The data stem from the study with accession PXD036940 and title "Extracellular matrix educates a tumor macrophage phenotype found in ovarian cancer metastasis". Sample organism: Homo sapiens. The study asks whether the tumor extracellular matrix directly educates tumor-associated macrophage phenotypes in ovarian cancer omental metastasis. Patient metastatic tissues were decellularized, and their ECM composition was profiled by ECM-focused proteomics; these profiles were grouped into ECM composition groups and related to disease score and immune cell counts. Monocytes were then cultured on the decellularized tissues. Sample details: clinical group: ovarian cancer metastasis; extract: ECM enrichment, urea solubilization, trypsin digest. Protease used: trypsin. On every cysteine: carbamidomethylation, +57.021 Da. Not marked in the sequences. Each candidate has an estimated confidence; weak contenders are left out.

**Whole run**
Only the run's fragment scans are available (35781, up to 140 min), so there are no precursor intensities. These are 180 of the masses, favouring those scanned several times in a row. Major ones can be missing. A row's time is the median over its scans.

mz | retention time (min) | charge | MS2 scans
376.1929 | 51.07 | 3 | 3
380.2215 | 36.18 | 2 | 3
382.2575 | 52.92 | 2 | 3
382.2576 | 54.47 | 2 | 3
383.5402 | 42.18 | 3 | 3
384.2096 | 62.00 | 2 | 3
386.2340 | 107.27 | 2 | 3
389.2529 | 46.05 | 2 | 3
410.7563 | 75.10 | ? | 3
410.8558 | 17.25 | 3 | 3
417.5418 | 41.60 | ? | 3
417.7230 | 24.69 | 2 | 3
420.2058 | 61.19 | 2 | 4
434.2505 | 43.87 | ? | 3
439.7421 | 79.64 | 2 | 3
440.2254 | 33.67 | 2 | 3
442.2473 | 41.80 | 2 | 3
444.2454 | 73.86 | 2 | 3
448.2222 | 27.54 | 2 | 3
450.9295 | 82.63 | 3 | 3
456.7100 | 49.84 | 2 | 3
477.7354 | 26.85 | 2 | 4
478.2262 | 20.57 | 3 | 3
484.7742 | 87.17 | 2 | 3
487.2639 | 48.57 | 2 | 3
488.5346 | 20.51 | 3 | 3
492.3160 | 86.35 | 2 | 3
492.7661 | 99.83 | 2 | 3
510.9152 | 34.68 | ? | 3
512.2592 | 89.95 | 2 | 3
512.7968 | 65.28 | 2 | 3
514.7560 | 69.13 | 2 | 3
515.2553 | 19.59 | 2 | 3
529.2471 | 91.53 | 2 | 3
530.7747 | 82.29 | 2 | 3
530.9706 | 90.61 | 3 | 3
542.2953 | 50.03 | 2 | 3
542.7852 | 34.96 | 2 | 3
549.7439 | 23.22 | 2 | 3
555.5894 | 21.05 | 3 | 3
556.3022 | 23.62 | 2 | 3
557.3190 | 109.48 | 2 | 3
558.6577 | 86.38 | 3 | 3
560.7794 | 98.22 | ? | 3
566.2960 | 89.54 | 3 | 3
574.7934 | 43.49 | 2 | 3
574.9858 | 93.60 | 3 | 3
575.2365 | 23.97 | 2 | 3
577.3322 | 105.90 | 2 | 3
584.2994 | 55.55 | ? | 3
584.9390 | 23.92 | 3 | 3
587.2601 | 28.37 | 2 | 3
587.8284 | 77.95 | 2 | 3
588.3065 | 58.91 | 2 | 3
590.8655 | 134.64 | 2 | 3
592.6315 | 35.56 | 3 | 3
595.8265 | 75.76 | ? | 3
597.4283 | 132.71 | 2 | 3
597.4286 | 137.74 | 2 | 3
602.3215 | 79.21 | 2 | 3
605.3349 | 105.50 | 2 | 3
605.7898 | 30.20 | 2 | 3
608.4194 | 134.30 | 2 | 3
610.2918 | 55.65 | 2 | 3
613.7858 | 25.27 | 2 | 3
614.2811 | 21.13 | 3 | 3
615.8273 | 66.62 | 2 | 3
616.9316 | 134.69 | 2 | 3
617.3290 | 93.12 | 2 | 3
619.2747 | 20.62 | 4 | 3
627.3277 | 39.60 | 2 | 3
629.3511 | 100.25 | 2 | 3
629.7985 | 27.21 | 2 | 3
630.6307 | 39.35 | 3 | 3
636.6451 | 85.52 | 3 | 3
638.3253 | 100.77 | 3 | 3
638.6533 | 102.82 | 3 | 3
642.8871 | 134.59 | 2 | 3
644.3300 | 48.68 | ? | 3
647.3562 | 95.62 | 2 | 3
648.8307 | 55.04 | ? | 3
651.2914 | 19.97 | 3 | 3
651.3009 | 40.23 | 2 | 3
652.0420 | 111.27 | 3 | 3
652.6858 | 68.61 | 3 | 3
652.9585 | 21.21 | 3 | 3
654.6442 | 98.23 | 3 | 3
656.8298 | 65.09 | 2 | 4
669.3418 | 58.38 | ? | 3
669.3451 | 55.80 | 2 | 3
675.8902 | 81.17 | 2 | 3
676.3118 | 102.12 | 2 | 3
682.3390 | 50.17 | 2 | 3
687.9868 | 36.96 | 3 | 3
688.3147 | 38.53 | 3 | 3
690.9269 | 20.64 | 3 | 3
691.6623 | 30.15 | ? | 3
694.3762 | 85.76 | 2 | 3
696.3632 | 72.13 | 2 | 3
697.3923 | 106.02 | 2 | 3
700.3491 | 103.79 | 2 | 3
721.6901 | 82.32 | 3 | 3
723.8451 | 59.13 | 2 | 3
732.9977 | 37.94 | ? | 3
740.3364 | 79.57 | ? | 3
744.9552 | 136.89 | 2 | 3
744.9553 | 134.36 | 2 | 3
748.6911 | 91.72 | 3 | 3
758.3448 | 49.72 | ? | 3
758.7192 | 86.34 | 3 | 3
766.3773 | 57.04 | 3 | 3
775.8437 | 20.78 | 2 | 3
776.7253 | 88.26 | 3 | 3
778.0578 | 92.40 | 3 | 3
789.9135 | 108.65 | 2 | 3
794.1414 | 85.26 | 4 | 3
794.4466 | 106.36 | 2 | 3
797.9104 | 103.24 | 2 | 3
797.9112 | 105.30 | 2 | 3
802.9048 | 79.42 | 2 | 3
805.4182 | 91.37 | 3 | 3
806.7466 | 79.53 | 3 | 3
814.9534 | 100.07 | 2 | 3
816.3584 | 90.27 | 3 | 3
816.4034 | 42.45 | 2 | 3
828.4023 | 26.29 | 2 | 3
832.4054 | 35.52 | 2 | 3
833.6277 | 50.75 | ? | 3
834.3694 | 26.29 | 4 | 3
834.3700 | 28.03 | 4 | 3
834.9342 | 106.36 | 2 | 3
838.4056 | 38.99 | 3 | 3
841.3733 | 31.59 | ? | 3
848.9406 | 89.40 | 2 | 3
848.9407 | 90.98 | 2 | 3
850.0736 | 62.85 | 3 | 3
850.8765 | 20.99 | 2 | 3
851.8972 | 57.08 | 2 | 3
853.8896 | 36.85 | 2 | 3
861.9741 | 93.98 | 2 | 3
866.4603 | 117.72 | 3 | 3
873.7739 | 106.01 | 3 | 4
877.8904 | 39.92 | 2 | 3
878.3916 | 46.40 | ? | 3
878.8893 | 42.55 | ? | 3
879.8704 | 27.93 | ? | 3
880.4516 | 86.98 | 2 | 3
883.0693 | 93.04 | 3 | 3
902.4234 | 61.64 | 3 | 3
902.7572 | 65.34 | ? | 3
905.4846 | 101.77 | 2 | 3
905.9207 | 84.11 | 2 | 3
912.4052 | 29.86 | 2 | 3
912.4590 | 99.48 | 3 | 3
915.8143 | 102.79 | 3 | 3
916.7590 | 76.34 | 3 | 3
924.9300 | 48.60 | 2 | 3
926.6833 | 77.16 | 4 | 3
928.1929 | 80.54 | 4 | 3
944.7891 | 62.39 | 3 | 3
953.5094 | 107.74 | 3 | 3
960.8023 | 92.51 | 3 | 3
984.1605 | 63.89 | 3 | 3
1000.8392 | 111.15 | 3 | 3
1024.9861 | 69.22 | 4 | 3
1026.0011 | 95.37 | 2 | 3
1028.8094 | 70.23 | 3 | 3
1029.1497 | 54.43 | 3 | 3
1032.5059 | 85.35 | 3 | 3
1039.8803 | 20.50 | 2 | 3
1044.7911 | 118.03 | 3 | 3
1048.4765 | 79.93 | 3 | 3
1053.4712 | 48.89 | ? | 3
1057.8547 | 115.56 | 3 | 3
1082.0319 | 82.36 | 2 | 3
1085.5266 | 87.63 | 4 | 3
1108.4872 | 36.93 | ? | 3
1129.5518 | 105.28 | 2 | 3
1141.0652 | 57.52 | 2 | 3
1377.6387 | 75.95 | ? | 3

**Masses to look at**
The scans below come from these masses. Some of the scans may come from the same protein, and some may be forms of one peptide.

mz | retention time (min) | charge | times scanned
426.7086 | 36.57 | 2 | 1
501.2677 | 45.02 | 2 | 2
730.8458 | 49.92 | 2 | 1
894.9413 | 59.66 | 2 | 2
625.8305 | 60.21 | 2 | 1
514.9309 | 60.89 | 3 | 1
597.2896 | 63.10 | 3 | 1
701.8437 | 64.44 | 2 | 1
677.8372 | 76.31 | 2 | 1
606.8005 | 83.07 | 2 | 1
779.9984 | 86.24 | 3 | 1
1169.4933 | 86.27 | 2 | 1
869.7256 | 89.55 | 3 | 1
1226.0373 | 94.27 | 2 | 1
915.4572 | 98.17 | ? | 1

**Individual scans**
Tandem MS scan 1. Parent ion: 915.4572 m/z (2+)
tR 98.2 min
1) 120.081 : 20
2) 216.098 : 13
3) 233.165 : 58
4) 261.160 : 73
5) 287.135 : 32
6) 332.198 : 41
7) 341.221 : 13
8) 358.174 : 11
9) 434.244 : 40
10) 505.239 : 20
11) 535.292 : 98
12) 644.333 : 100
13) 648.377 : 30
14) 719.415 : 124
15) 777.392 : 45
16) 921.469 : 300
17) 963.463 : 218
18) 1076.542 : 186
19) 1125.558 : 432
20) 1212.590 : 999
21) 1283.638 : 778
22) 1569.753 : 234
Best hit: IFASQASGFSDALTGMVK
Probability correct: 0.99
From: Collagen alpha-1(XIV) chain (COL14A1, Q05707)
Labelled peaks: 120.081 [immonium F], 216.098 [int. SQ], 233.165 [a2], 261.160 [b2], 287.135 [int. ASQ], 332.198 [b3], 358.174 [int. ASQA], 434.244 [y4], 535.292 [y5], 648.377 [y6], 719.415 [y7], 921.469 [y9], 1125.558 [y11], 1212.590 [y12], 1283.638 [y13], 1569.753 [y16]

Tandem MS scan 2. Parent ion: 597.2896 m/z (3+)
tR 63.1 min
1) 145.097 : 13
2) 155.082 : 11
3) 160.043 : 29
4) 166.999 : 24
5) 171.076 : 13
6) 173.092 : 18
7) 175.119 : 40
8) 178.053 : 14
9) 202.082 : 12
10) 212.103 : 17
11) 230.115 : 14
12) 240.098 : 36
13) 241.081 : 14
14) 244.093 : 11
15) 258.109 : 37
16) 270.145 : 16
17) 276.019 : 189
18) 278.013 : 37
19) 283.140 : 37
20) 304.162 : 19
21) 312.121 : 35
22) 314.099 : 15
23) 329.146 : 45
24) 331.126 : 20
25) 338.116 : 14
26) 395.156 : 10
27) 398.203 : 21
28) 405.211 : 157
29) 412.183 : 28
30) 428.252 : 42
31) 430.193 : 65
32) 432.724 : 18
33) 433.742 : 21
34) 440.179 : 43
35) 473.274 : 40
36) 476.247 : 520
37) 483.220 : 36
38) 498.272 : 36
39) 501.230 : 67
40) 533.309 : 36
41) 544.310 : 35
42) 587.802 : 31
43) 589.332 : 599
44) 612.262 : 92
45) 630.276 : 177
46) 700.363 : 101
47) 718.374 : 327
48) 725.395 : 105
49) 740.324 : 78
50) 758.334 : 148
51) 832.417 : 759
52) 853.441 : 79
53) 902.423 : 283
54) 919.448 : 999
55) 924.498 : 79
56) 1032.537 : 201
Best hit: ATQQ[Deamidated]AEQLSNELATER
Probability correct: 0.95
From: Myosin-11 (MYH11, P35749)
Labelled peaks: 145.097 [a2], 155.082 [b2-H2O], 173.092 [b2], 175.119 [y1], 202.082 [int. SN], 230.115 [y4-NH3^2], 244.093 [int. NE], 258.109 [int. QQ[Deamidated]], 283.140 [b3-H2O], 304.162 [y2], 329.146 [int. QQ[Deamidated]A], 331.126 [int. SNE], 405.211 [y3], 412.183 [b4-H2O], 430.193 [b4], 476.247 [y4], 483.220 [b5-H2O], 501.230 [b5], 589.332 [y5], 612.262 [b6-H2O], 630.276 [b6], 700.363 [y6-H2O], 718.374 [y6], 740.324 [b7-H2O], 758.334 [b7], 832.417 [y7], 902.423 [y8-NH3], 919.448 [y8], 1032.537 [y9]

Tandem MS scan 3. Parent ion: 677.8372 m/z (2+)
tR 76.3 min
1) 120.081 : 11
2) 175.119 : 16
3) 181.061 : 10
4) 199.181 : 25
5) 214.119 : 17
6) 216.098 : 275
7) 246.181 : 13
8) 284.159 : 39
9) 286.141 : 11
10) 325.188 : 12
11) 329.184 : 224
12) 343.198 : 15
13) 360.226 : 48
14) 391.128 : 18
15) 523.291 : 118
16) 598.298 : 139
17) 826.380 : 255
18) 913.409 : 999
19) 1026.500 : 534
Best hit: TNLLSGMDYNVK
Probability correct: 0.99
From: Collagen alpha-1(XIV) chain (COL14A1, Q05707)
Labelled peaks: 214.119 [int. NV], 216.098 [b2], 246.181 [y2], 329.184 [b3], 343.198 [y3-NH3], 360.226 [y3], 391.128 [int. SGMD], 523.291 [y4], 826.380 [y7], 913.409 [y8], 1026.500 [y9]

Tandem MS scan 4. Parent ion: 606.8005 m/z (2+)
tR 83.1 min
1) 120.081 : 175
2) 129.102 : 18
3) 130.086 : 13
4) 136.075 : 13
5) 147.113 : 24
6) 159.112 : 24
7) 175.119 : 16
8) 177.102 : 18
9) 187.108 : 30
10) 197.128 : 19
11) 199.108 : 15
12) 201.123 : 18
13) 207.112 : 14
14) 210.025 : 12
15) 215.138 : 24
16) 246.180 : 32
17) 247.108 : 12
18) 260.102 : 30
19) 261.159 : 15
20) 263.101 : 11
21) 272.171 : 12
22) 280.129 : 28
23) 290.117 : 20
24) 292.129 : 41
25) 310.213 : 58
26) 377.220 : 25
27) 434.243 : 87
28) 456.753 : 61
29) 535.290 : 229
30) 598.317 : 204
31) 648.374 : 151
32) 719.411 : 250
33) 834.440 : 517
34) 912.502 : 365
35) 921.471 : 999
Relative to scan 1, the neutral mass is about 617.31 Da lighter. The peaks in common include scan 1's y4, y5, y6, y7 and y9.
Best hit: SGFSDALTGMVK
Probability correct: 0.99
From: Collagen alpha-1(XIV) chain (COL14A1, Q05707)
Labelled peaks: 120.081 [immonium F], 129.102 [y1-H2O], 130.086 [y1-NH3], 147.113 [y1], 197.128 [int. LT-H2O], 215.138 [int. LT], 246.180 [y2], 290.117 [int. TGM], 292.129 [b3], 377.220 [y3], 434.243 [y4], 535.290 [y5], 648.374 [y6], 719.411 [y7], 834.440 [y8], 921.471 [y9]

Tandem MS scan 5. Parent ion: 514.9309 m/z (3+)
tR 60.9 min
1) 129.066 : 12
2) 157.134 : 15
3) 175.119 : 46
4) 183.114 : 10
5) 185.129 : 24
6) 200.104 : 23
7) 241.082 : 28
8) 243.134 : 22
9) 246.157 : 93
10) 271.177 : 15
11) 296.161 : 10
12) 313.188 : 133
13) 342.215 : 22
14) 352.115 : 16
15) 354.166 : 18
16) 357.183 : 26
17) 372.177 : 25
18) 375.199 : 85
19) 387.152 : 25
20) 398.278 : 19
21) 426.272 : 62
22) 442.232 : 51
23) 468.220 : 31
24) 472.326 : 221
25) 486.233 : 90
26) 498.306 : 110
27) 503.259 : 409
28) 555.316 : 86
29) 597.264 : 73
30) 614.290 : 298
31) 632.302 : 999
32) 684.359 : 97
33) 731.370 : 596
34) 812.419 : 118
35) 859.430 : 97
Best hit: IAQLEEQVEQEAR
Probability correct: 0.99
From: Myosin-11 (MYH11, P35749)
Labelled peaks: 157.134 [a2], 175.119 [y1], 185.129 [b2], 200.104 [int. AQ], 243.134 [int. LE], 246.157 [y2], 296.161 [b3-NH3], 313.188 [b3], 354.166 [int. LEE-H2O], 372.177 [int. LEE], 375.199 [y3], 387.152 [int. EEQ], 398.278 [a4], 426.272 [b4], 442.232 [int. AQLE], 486.233 [y4-NH3], 503.259 [y4], 555.316 [b5], 614.290 [y5-H2O], 632.302 [y5], 684.359 [b6], 731.370 [y6], 812.419 [b7], 859.430 [y7]

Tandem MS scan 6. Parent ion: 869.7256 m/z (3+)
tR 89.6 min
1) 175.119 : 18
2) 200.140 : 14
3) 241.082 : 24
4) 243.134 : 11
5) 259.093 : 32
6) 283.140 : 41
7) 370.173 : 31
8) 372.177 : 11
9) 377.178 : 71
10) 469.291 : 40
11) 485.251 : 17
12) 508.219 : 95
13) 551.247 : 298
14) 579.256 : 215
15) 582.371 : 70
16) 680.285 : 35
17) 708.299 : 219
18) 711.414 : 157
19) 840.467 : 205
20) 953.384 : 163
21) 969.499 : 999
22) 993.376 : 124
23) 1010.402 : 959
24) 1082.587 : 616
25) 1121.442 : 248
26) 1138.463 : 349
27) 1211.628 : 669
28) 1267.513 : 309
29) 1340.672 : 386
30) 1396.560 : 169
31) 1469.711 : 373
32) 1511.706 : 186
Best hit: RIAQLEEELEEEQGNMEAMSDR
Probability correct: 0.99
From: Myosin-11 (MYH11, P35749)
Labelled peaks: 175.119 [y1], 241.082 [int. EE-H2O], 243.134 [int. LE], 259.093 [int. EE], 372.177 [int. LEE], 377.178 [y3], 469.291 [b4], 485.251 [b8^2], 508.219 [y4], 579.256 [y5], 582.371 [b5], 708.299 [y6], 711.414 [b6], 840.467 [b7], 953.384 [y8], 969.499 [b8], 993.376 [y9-NH3], 1010.402 [y9], 1082.587 [b9], 1121.442 [y10-NH3], 1138.463 [y10], 1211.628 [b10], 1267.513 [y11], 1340.672 [b11], 1396.560 [y12], 1469.711 [b12]

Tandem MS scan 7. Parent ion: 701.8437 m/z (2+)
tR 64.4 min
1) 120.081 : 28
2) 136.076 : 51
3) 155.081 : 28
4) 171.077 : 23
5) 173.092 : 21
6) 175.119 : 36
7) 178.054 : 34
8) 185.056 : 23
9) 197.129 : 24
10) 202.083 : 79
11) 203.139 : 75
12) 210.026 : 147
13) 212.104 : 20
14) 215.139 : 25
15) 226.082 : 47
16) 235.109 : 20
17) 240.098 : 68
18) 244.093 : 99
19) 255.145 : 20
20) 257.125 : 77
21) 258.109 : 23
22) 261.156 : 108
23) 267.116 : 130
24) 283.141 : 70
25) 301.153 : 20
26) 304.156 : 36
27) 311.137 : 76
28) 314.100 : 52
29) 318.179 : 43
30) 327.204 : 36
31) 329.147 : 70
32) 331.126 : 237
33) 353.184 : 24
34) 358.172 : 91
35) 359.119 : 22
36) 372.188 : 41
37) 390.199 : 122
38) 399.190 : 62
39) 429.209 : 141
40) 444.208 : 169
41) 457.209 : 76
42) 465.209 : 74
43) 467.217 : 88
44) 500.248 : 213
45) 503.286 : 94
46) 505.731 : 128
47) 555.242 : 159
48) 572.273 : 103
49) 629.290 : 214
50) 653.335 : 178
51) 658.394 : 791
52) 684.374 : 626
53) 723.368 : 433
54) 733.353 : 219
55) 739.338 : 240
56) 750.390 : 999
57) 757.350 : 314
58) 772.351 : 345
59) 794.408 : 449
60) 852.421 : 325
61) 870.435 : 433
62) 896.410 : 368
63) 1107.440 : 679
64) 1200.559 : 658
Best hit: ATQQAEQLSNELA
Probability correct: 0.99
From: Myosin-11 (MYH11, P35749)
Labelled peaks: 155.081 [b2-H2O], 173.092 [b2], 203.139 [y2], 283.141 [b3-H2O], 301.153 [b3], 311.137 [int. QAE-H2O], 329.147 [int. QAE], 331.126 [int. SNE], 358.172 [int. TQQ], 429.209 [b4], 444.208 [int. LSNE], 457.209 [int. QQAE], 500.248 [b5], 629.290 [b6], 739.338 [b7-H2O], 757.350 [b7], 852.421 [b8-H2O], 870.435 [b8], 1200.559 [b11]

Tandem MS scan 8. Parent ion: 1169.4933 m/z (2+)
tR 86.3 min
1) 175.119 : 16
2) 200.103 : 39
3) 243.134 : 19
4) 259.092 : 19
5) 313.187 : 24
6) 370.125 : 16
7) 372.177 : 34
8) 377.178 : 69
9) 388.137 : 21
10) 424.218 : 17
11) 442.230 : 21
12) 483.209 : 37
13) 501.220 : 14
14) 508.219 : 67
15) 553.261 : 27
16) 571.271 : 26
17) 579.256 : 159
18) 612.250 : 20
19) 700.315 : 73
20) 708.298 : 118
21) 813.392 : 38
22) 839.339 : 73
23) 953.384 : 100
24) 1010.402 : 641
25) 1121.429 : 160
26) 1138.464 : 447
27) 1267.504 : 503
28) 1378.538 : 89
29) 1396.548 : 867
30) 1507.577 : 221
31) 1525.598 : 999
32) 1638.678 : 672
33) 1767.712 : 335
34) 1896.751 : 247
Relative to scan 6, the neutral mass is about 269.18 Da lighter. The peaks in common include scan 6's y4, y5, y6, y8, y9, y10, y11 and y12. Moved by the same mass: scan 6's b4 to 200.103 (b2 here), b5 to 313.187 (b3 here), b6 to 442.230 (b4 here), b7 to 571.271 (b5 here), b8 to 700.315 (b6 here).
Best hit: AQLEEELEEEQGNMEAMSDR
Probability correct: 0.99
From: Myosin-11 (MYH11, P35749)
Labelled peaks: 175.119 [y1], 200.103 [b2], 243.134 [int. LE], 259.092 [int. EE], 313.187 [b3], 370.125 [int. EEE-H2O], 372.177 [int. LEE], 377.178 [y3], 388.137 [int. EEE], 424.218 [b4-H2O], 442.230 [b4], 501.220 [int. LEEE], 508.219 [y4], 553.261 [b5-H2O], 571.271 [b5], 579.256 [y5], 700.315 [b6], 708.298 [y6], 813.392 [b7], 839.339 [y7], 953.384 [y8], 1010.402 [y9], 1121.429 [y10-NH3], 1138.464 [y10], 1267.504 [y11], 1378.538 [y12-H2O], 1396.548 [y12], 1507.577 [y13-H2O], 1525.598 [y13], 1638.678 [y14], 1767.712 [y15], 1896.751 [y16]

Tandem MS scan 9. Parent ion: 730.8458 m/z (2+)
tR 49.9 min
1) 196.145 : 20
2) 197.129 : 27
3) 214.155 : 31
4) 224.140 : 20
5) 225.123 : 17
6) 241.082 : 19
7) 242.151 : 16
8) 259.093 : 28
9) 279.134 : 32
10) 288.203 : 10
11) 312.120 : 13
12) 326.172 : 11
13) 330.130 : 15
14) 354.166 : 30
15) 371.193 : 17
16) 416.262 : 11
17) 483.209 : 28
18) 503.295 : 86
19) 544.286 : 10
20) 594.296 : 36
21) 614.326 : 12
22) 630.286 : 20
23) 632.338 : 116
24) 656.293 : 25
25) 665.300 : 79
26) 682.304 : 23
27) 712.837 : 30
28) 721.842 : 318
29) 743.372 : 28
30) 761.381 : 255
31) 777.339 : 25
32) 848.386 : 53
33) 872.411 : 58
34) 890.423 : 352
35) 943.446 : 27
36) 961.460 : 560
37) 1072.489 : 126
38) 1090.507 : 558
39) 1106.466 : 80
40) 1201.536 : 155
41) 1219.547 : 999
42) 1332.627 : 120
Best hit: QLEEAEEESQRI
Probability correct: 0.99
From: Myosin-11 (MYH11, P35749)
Labelled peaks: 214.155 [a2], 224.140 [b2-H2O], 225.123 [b2-NH3], 241.082 [int. EE-H2O], 242.151 [b2], 259.093 [int. EE], 288.203 [y2], 312.120 [int. EEA-H2O], 330.130 [int. EEA], 354.166 [b3-NH3], 371.193 [b3], 416.262 [y3], 483.209 [b4-NH3], 503.295 [y4], 614.326 [y5-H2O], 632.338 [y5], 656.293 [b11-H2O^2], 665.300 [b11^2], 682.304 [b6-H2O], 721.842 [precursor-H2O^2], 743.372 [y6-H2O], 761.381 [y6], 872.411 [y7-H2O], 890.423 [y7], 943.446 [y8-H2O], 961.460 [y8], 1072.489 [y9-H2O], 1090.507 [y9], 1201.536 [y10-H2O], 1219.547 [y10], 1332.627 [y11]

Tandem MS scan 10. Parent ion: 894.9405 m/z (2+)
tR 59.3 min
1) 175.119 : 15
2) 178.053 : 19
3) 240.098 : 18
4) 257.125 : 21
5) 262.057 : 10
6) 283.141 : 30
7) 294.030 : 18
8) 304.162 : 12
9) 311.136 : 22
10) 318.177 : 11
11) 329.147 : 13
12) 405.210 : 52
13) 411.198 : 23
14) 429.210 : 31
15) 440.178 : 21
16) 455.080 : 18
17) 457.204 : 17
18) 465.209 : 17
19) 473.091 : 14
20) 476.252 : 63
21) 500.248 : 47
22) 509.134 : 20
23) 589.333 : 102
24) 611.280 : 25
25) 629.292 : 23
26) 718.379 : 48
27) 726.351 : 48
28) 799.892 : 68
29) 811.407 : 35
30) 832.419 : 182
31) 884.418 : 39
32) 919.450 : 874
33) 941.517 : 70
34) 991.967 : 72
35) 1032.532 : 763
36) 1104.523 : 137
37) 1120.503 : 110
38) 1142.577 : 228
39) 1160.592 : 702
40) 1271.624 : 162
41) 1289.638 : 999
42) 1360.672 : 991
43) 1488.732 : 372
Against scan 2, the neutral mass is about 0.98 Da lighter. Recurring here: scan 2's y2, y3, y4, y5, y6, y7, y8 and y9. Moved by the same mass: that scan's b4 to 429.210, b5 to 500.248, b6 to 629.292.
Best hit: ATQQAEQLSNELATER
Probability correct: 0.99
From: Myosin-11 (MYH11, P35749)
Labelled peaks: 175.119 [y1], 257.125 [int. QQ], 283.141 [b3-H2O], 304.162 [y2], 311.136 [int. QAE-H2O], 329.147 [int. QAE], 405.210 [y3], 411.198 [b4-H2O], 429.210 [b4], 457.204 [int. QQAE], 476.252 [y4], 500.248 [b5], 589.333 [y5], 611.280 [b6-H2O], 629.292 [b6], 718.379 [y6], 799.892 [y14-H2O^2], 832.419 [y7], 919.450 [y8], 1032.532 [y9], 1142.577 [y10-H2O], 1160.592 [y10], 1271.624 [y11-H2O], 1289.638 [y11], 1360.672 [y12], 1488.732 [y13]

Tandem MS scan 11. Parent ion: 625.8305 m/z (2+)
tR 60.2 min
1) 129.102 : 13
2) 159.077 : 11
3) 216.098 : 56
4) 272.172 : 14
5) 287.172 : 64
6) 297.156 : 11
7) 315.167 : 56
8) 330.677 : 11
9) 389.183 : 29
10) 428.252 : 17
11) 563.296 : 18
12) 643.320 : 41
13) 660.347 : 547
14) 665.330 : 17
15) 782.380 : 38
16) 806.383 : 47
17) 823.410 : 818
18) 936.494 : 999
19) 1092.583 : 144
Best hit: SAGVIYPYQPR
Probability correct: 0.99
From: Lysyl oxidase homolog 1 (LOXL1, Q08397)
Labelled peaks: 159.077 [b2], 216.098 [b3], 272.172 [y2], 287.172 [a4], 297.156 [b4-H2O], 315.167 [b4], 330.677 [y5^2], 389.183 [int. PYQ], 428.252 [b5], 563.296 [y4], 643.320 [y5-NH3], 660.347 [y5], 806.383 [y6-NH3], 823.410 [y6], 936.494 [y7], 1092.583 [y9]

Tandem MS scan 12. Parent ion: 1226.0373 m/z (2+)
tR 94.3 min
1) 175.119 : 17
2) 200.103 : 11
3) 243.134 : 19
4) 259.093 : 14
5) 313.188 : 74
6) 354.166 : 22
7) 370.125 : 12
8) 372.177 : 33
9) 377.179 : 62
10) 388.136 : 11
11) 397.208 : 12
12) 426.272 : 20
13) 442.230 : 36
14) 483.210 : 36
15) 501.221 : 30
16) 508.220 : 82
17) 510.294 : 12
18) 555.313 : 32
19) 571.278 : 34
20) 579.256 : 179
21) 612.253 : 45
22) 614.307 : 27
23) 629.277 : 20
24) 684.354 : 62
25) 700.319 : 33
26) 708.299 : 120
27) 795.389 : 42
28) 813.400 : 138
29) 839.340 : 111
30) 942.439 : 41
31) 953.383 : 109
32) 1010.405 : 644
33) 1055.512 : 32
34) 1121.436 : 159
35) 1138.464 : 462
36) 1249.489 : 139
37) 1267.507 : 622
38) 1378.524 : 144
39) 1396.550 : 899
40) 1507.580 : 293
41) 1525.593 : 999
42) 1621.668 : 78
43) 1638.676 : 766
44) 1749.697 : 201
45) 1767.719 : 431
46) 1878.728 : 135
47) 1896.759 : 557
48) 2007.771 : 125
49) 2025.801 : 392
Relative to scan 8, this peptide measures about 113.09 Da heavier. Recurring here: that scan's y9, y10, y11, y12, y13, y14, y15 and y16. Moved by the same mass: that scan's b2 to 313.188 (b3 here), b3 to 426.272 (b4 here), b4 to 555.313 (b5 here), b5 to 684.354 (b6 here), b6 to 813.400 (b7 here).
Best hit: IAQLEEELEEEQGNMEAMSDR
Probability correct: 0.99
From: Myosin-11 (MYH11, P35749)
Labelled peaks: 175.119 [y1], 200.103 [int. AQ], 243.134 [int. LE], 259.093 [int. EE], 313.188 [b3], 354.166 [int. LEE-H2O], 370.125 [int. EEE-H2O], 372.177 [int. LEE], 377.179 [y3], 388.136 [int. EEE], 426.272 [b4], 442.230 [int. AQLE], 501.221 [int. LEEE], 508.220 [y4], 555.313 [b5], 579.256 [y5], 684.354 [b6], 708.299 [y6], 795.389 [b7-H2O], 813.400 [b7], 839.340 [y7], 953.383 [y8], 1010.405 [y9], 1121.436 [y10-NH3], 1138.464 [y10], 1249.489 [y11-H2O], 1267.507 [y11], 1396.550 [y12], 1507.580 [y13-H2O], 1525.593 [y13], 1638.676 [y14], 1749.697 [y15-H2O], 1767.719 [y15], 1896.759 [y16], 2025.801 [y17]

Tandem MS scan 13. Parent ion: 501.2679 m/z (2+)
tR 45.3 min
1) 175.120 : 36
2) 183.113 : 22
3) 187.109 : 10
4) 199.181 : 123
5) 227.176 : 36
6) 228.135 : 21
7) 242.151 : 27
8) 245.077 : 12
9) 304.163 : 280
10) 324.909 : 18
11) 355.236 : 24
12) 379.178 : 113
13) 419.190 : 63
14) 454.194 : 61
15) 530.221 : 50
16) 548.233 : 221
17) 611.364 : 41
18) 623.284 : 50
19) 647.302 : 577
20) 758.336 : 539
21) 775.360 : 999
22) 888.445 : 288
Best hit: LLQVEDER
Probability correct: 0.99
From: Myosin-11 (MYH11, P35749)
Labelled peaks: 175.120 [y1], 199.181 [a2], 227.176 [b2], 228.135 [int. QV], 242.151 [int. LQ], 245.077 [int. ED], 304.163 [y2], 355.236 [b3], 379.178 [y6-H2O^2], 419.190 [y3], 530.221 [y4-H2O], 548.233 [y4], 647.302 [y5], 758.336 [y6-NH3], 775.360 [y6], 888.445 [y7]

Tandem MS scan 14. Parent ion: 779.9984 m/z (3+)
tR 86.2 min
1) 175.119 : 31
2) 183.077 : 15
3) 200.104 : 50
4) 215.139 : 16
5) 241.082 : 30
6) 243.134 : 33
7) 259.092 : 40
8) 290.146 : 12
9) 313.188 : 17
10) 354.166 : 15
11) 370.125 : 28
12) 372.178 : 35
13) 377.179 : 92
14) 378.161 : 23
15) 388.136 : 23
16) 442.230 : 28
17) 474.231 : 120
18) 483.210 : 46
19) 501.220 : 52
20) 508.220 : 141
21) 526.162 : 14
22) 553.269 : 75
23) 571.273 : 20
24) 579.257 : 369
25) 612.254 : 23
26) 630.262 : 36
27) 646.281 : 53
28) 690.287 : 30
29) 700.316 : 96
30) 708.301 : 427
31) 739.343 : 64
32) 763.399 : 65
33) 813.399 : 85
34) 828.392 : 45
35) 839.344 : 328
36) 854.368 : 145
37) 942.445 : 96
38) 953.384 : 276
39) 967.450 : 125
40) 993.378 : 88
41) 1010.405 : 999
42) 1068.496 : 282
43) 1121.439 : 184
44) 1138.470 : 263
The same neutral mass as scan 8, in a different charge state and at about the same time. The peaks in common include scan 8's y3, y4, y5, y6, y7, y8, y9 and y10.
Best hit: AQLEEELEEEQGNMEAMSDR
Probability correct: 0.99
From: Myosin-11 (MYH11, P35749)
Labelled peaks: 175.119 [y1], 183.077 [b2-NH3], 200.104 [b2], 215.139 [int. LE-CO], 241.082 [int. EE-H2O], 243.134 [int. LE], 259.092 [int. EE], 290.146 [y2], 313.188 [b3], 354.166 [int. LEE-H2O], 370.125 [int. EEE-H2O], 372.178 [int. LEE], 377.179 [y3], 388.136 [int. EEE], 442.230 [b4], 501.220 [int. LEEE], 508.220 [y4], 553.269 [b5-H2O], 571.273 [b5], 579.257 [y5], 690.287 [y6-H2O], 700.316 [b6], 708.301 [y6], 813.399 [b7], 839.344 [y7], 942.445 [b8], 953.384 [y8], 993.378 [y9-NH3], 1010.405 [y9], 1121.439 [y10-NH3], 1138.470 [y10]

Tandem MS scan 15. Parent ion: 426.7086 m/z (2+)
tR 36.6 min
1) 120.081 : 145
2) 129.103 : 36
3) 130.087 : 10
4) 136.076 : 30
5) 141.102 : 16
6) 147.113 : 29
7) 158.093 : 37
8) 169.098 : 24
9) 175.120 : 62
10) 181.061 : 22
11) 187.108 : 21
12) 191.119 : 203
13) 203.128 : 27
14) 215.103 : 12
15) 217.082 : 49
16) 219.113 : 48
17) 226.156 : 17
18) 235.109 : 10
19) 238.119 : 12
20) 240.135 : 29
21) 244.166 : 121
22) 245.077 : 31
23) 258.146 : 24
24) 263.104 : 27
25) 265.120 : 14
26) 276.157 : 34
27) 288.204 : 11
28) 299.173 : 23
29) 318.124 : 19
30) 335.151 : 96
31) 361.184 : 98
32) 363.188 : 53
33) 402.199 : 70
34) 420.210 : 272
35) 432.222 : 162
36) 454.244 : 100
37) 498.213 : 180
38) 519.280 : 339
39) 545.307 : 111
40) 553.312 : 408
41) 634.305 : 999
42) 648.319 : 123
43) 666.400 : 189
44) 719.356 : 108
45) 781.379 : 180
Best hit: AFDVGSEK
Probability correct: 0.99
From: Collagen alpha-1(XIV) chain (COL14A1, Q05707)
Labelled peaks: 120.081 [immonium F], 129.103 [y1-H2O], 130.087 [y1-NH3], 147.113 [y1], 187.108 [int. DV-CO], 191.119 [a2], 215.103 [int. DV], 217.082 [int. SE], 219.113 [b2], 235.109 [int. FD-CO], 258.146 [y2-H2O], 263.104 [int. FD], 276.157 [y2], 363.188 [y3], 402.199 [y4-H2O], 420.210 [y4], 519.280 [y5], 634.305 [y6], 781.379 [y7]

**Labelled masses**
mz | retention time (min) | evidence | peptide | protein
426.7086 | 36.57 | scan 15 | AFDVGSEK | COL14A1
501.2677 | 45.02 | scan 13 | LLQVEDER | MYH11
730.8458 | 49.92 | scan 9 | QLEEAEEESQRI | MYH11
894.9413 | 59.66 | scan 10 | ATQQAEQLSNELATER | MYH11
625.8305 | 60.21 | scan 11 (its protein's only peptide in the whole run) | SAGVIYPYQPR | LOXL1 (rests on one peptide)
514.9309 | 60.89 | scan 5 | IAQLEEQVEQEAR | MYH11
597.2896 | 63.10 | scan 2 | ATQQ[Deamidated]AEQLSNELATER | MYH11
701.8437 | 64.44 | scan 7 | ATQQAEQLSNELA | MYH11
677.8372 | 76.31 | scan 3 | TNLLSGMDYNVK | COL14A1
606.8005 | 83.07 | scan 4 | SGFSDALTGMVK | COL14A1
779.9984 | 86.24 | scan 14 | AQLEEELEEEQGNMEAMSDR | MYH11
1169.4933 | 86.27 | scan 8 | AQLEEELEEEQGNMEAMSDR | MYH11
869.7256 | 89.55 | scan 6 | RIAQLEEELEEEQGNMEAMSDR | MYH11
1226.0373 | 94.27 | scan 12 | IAQLEEELEEEQGNMEAMSDR | MYH11
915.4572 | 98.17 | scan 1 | IFASQASGFSDALTGMVK | COL14A1

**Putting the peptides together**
- Scans 1, 3, 4 and 15: 4 peptides of Collagen alpha-1(XIV) chain (COL14A1, Q05707). These scans cover residues 187-194 and 887-916 of its 1796 residues.
- Scans 2, 5, 6, 7, 8, 9, 10, 12, 13 and 14: 8 peptides of Myosin-11 (MYH11, P35749). These scans cover residues 1737-1758, 1762-1777, 1823-1835, 1855-1862 and 1885-1896 of its 1972 residues.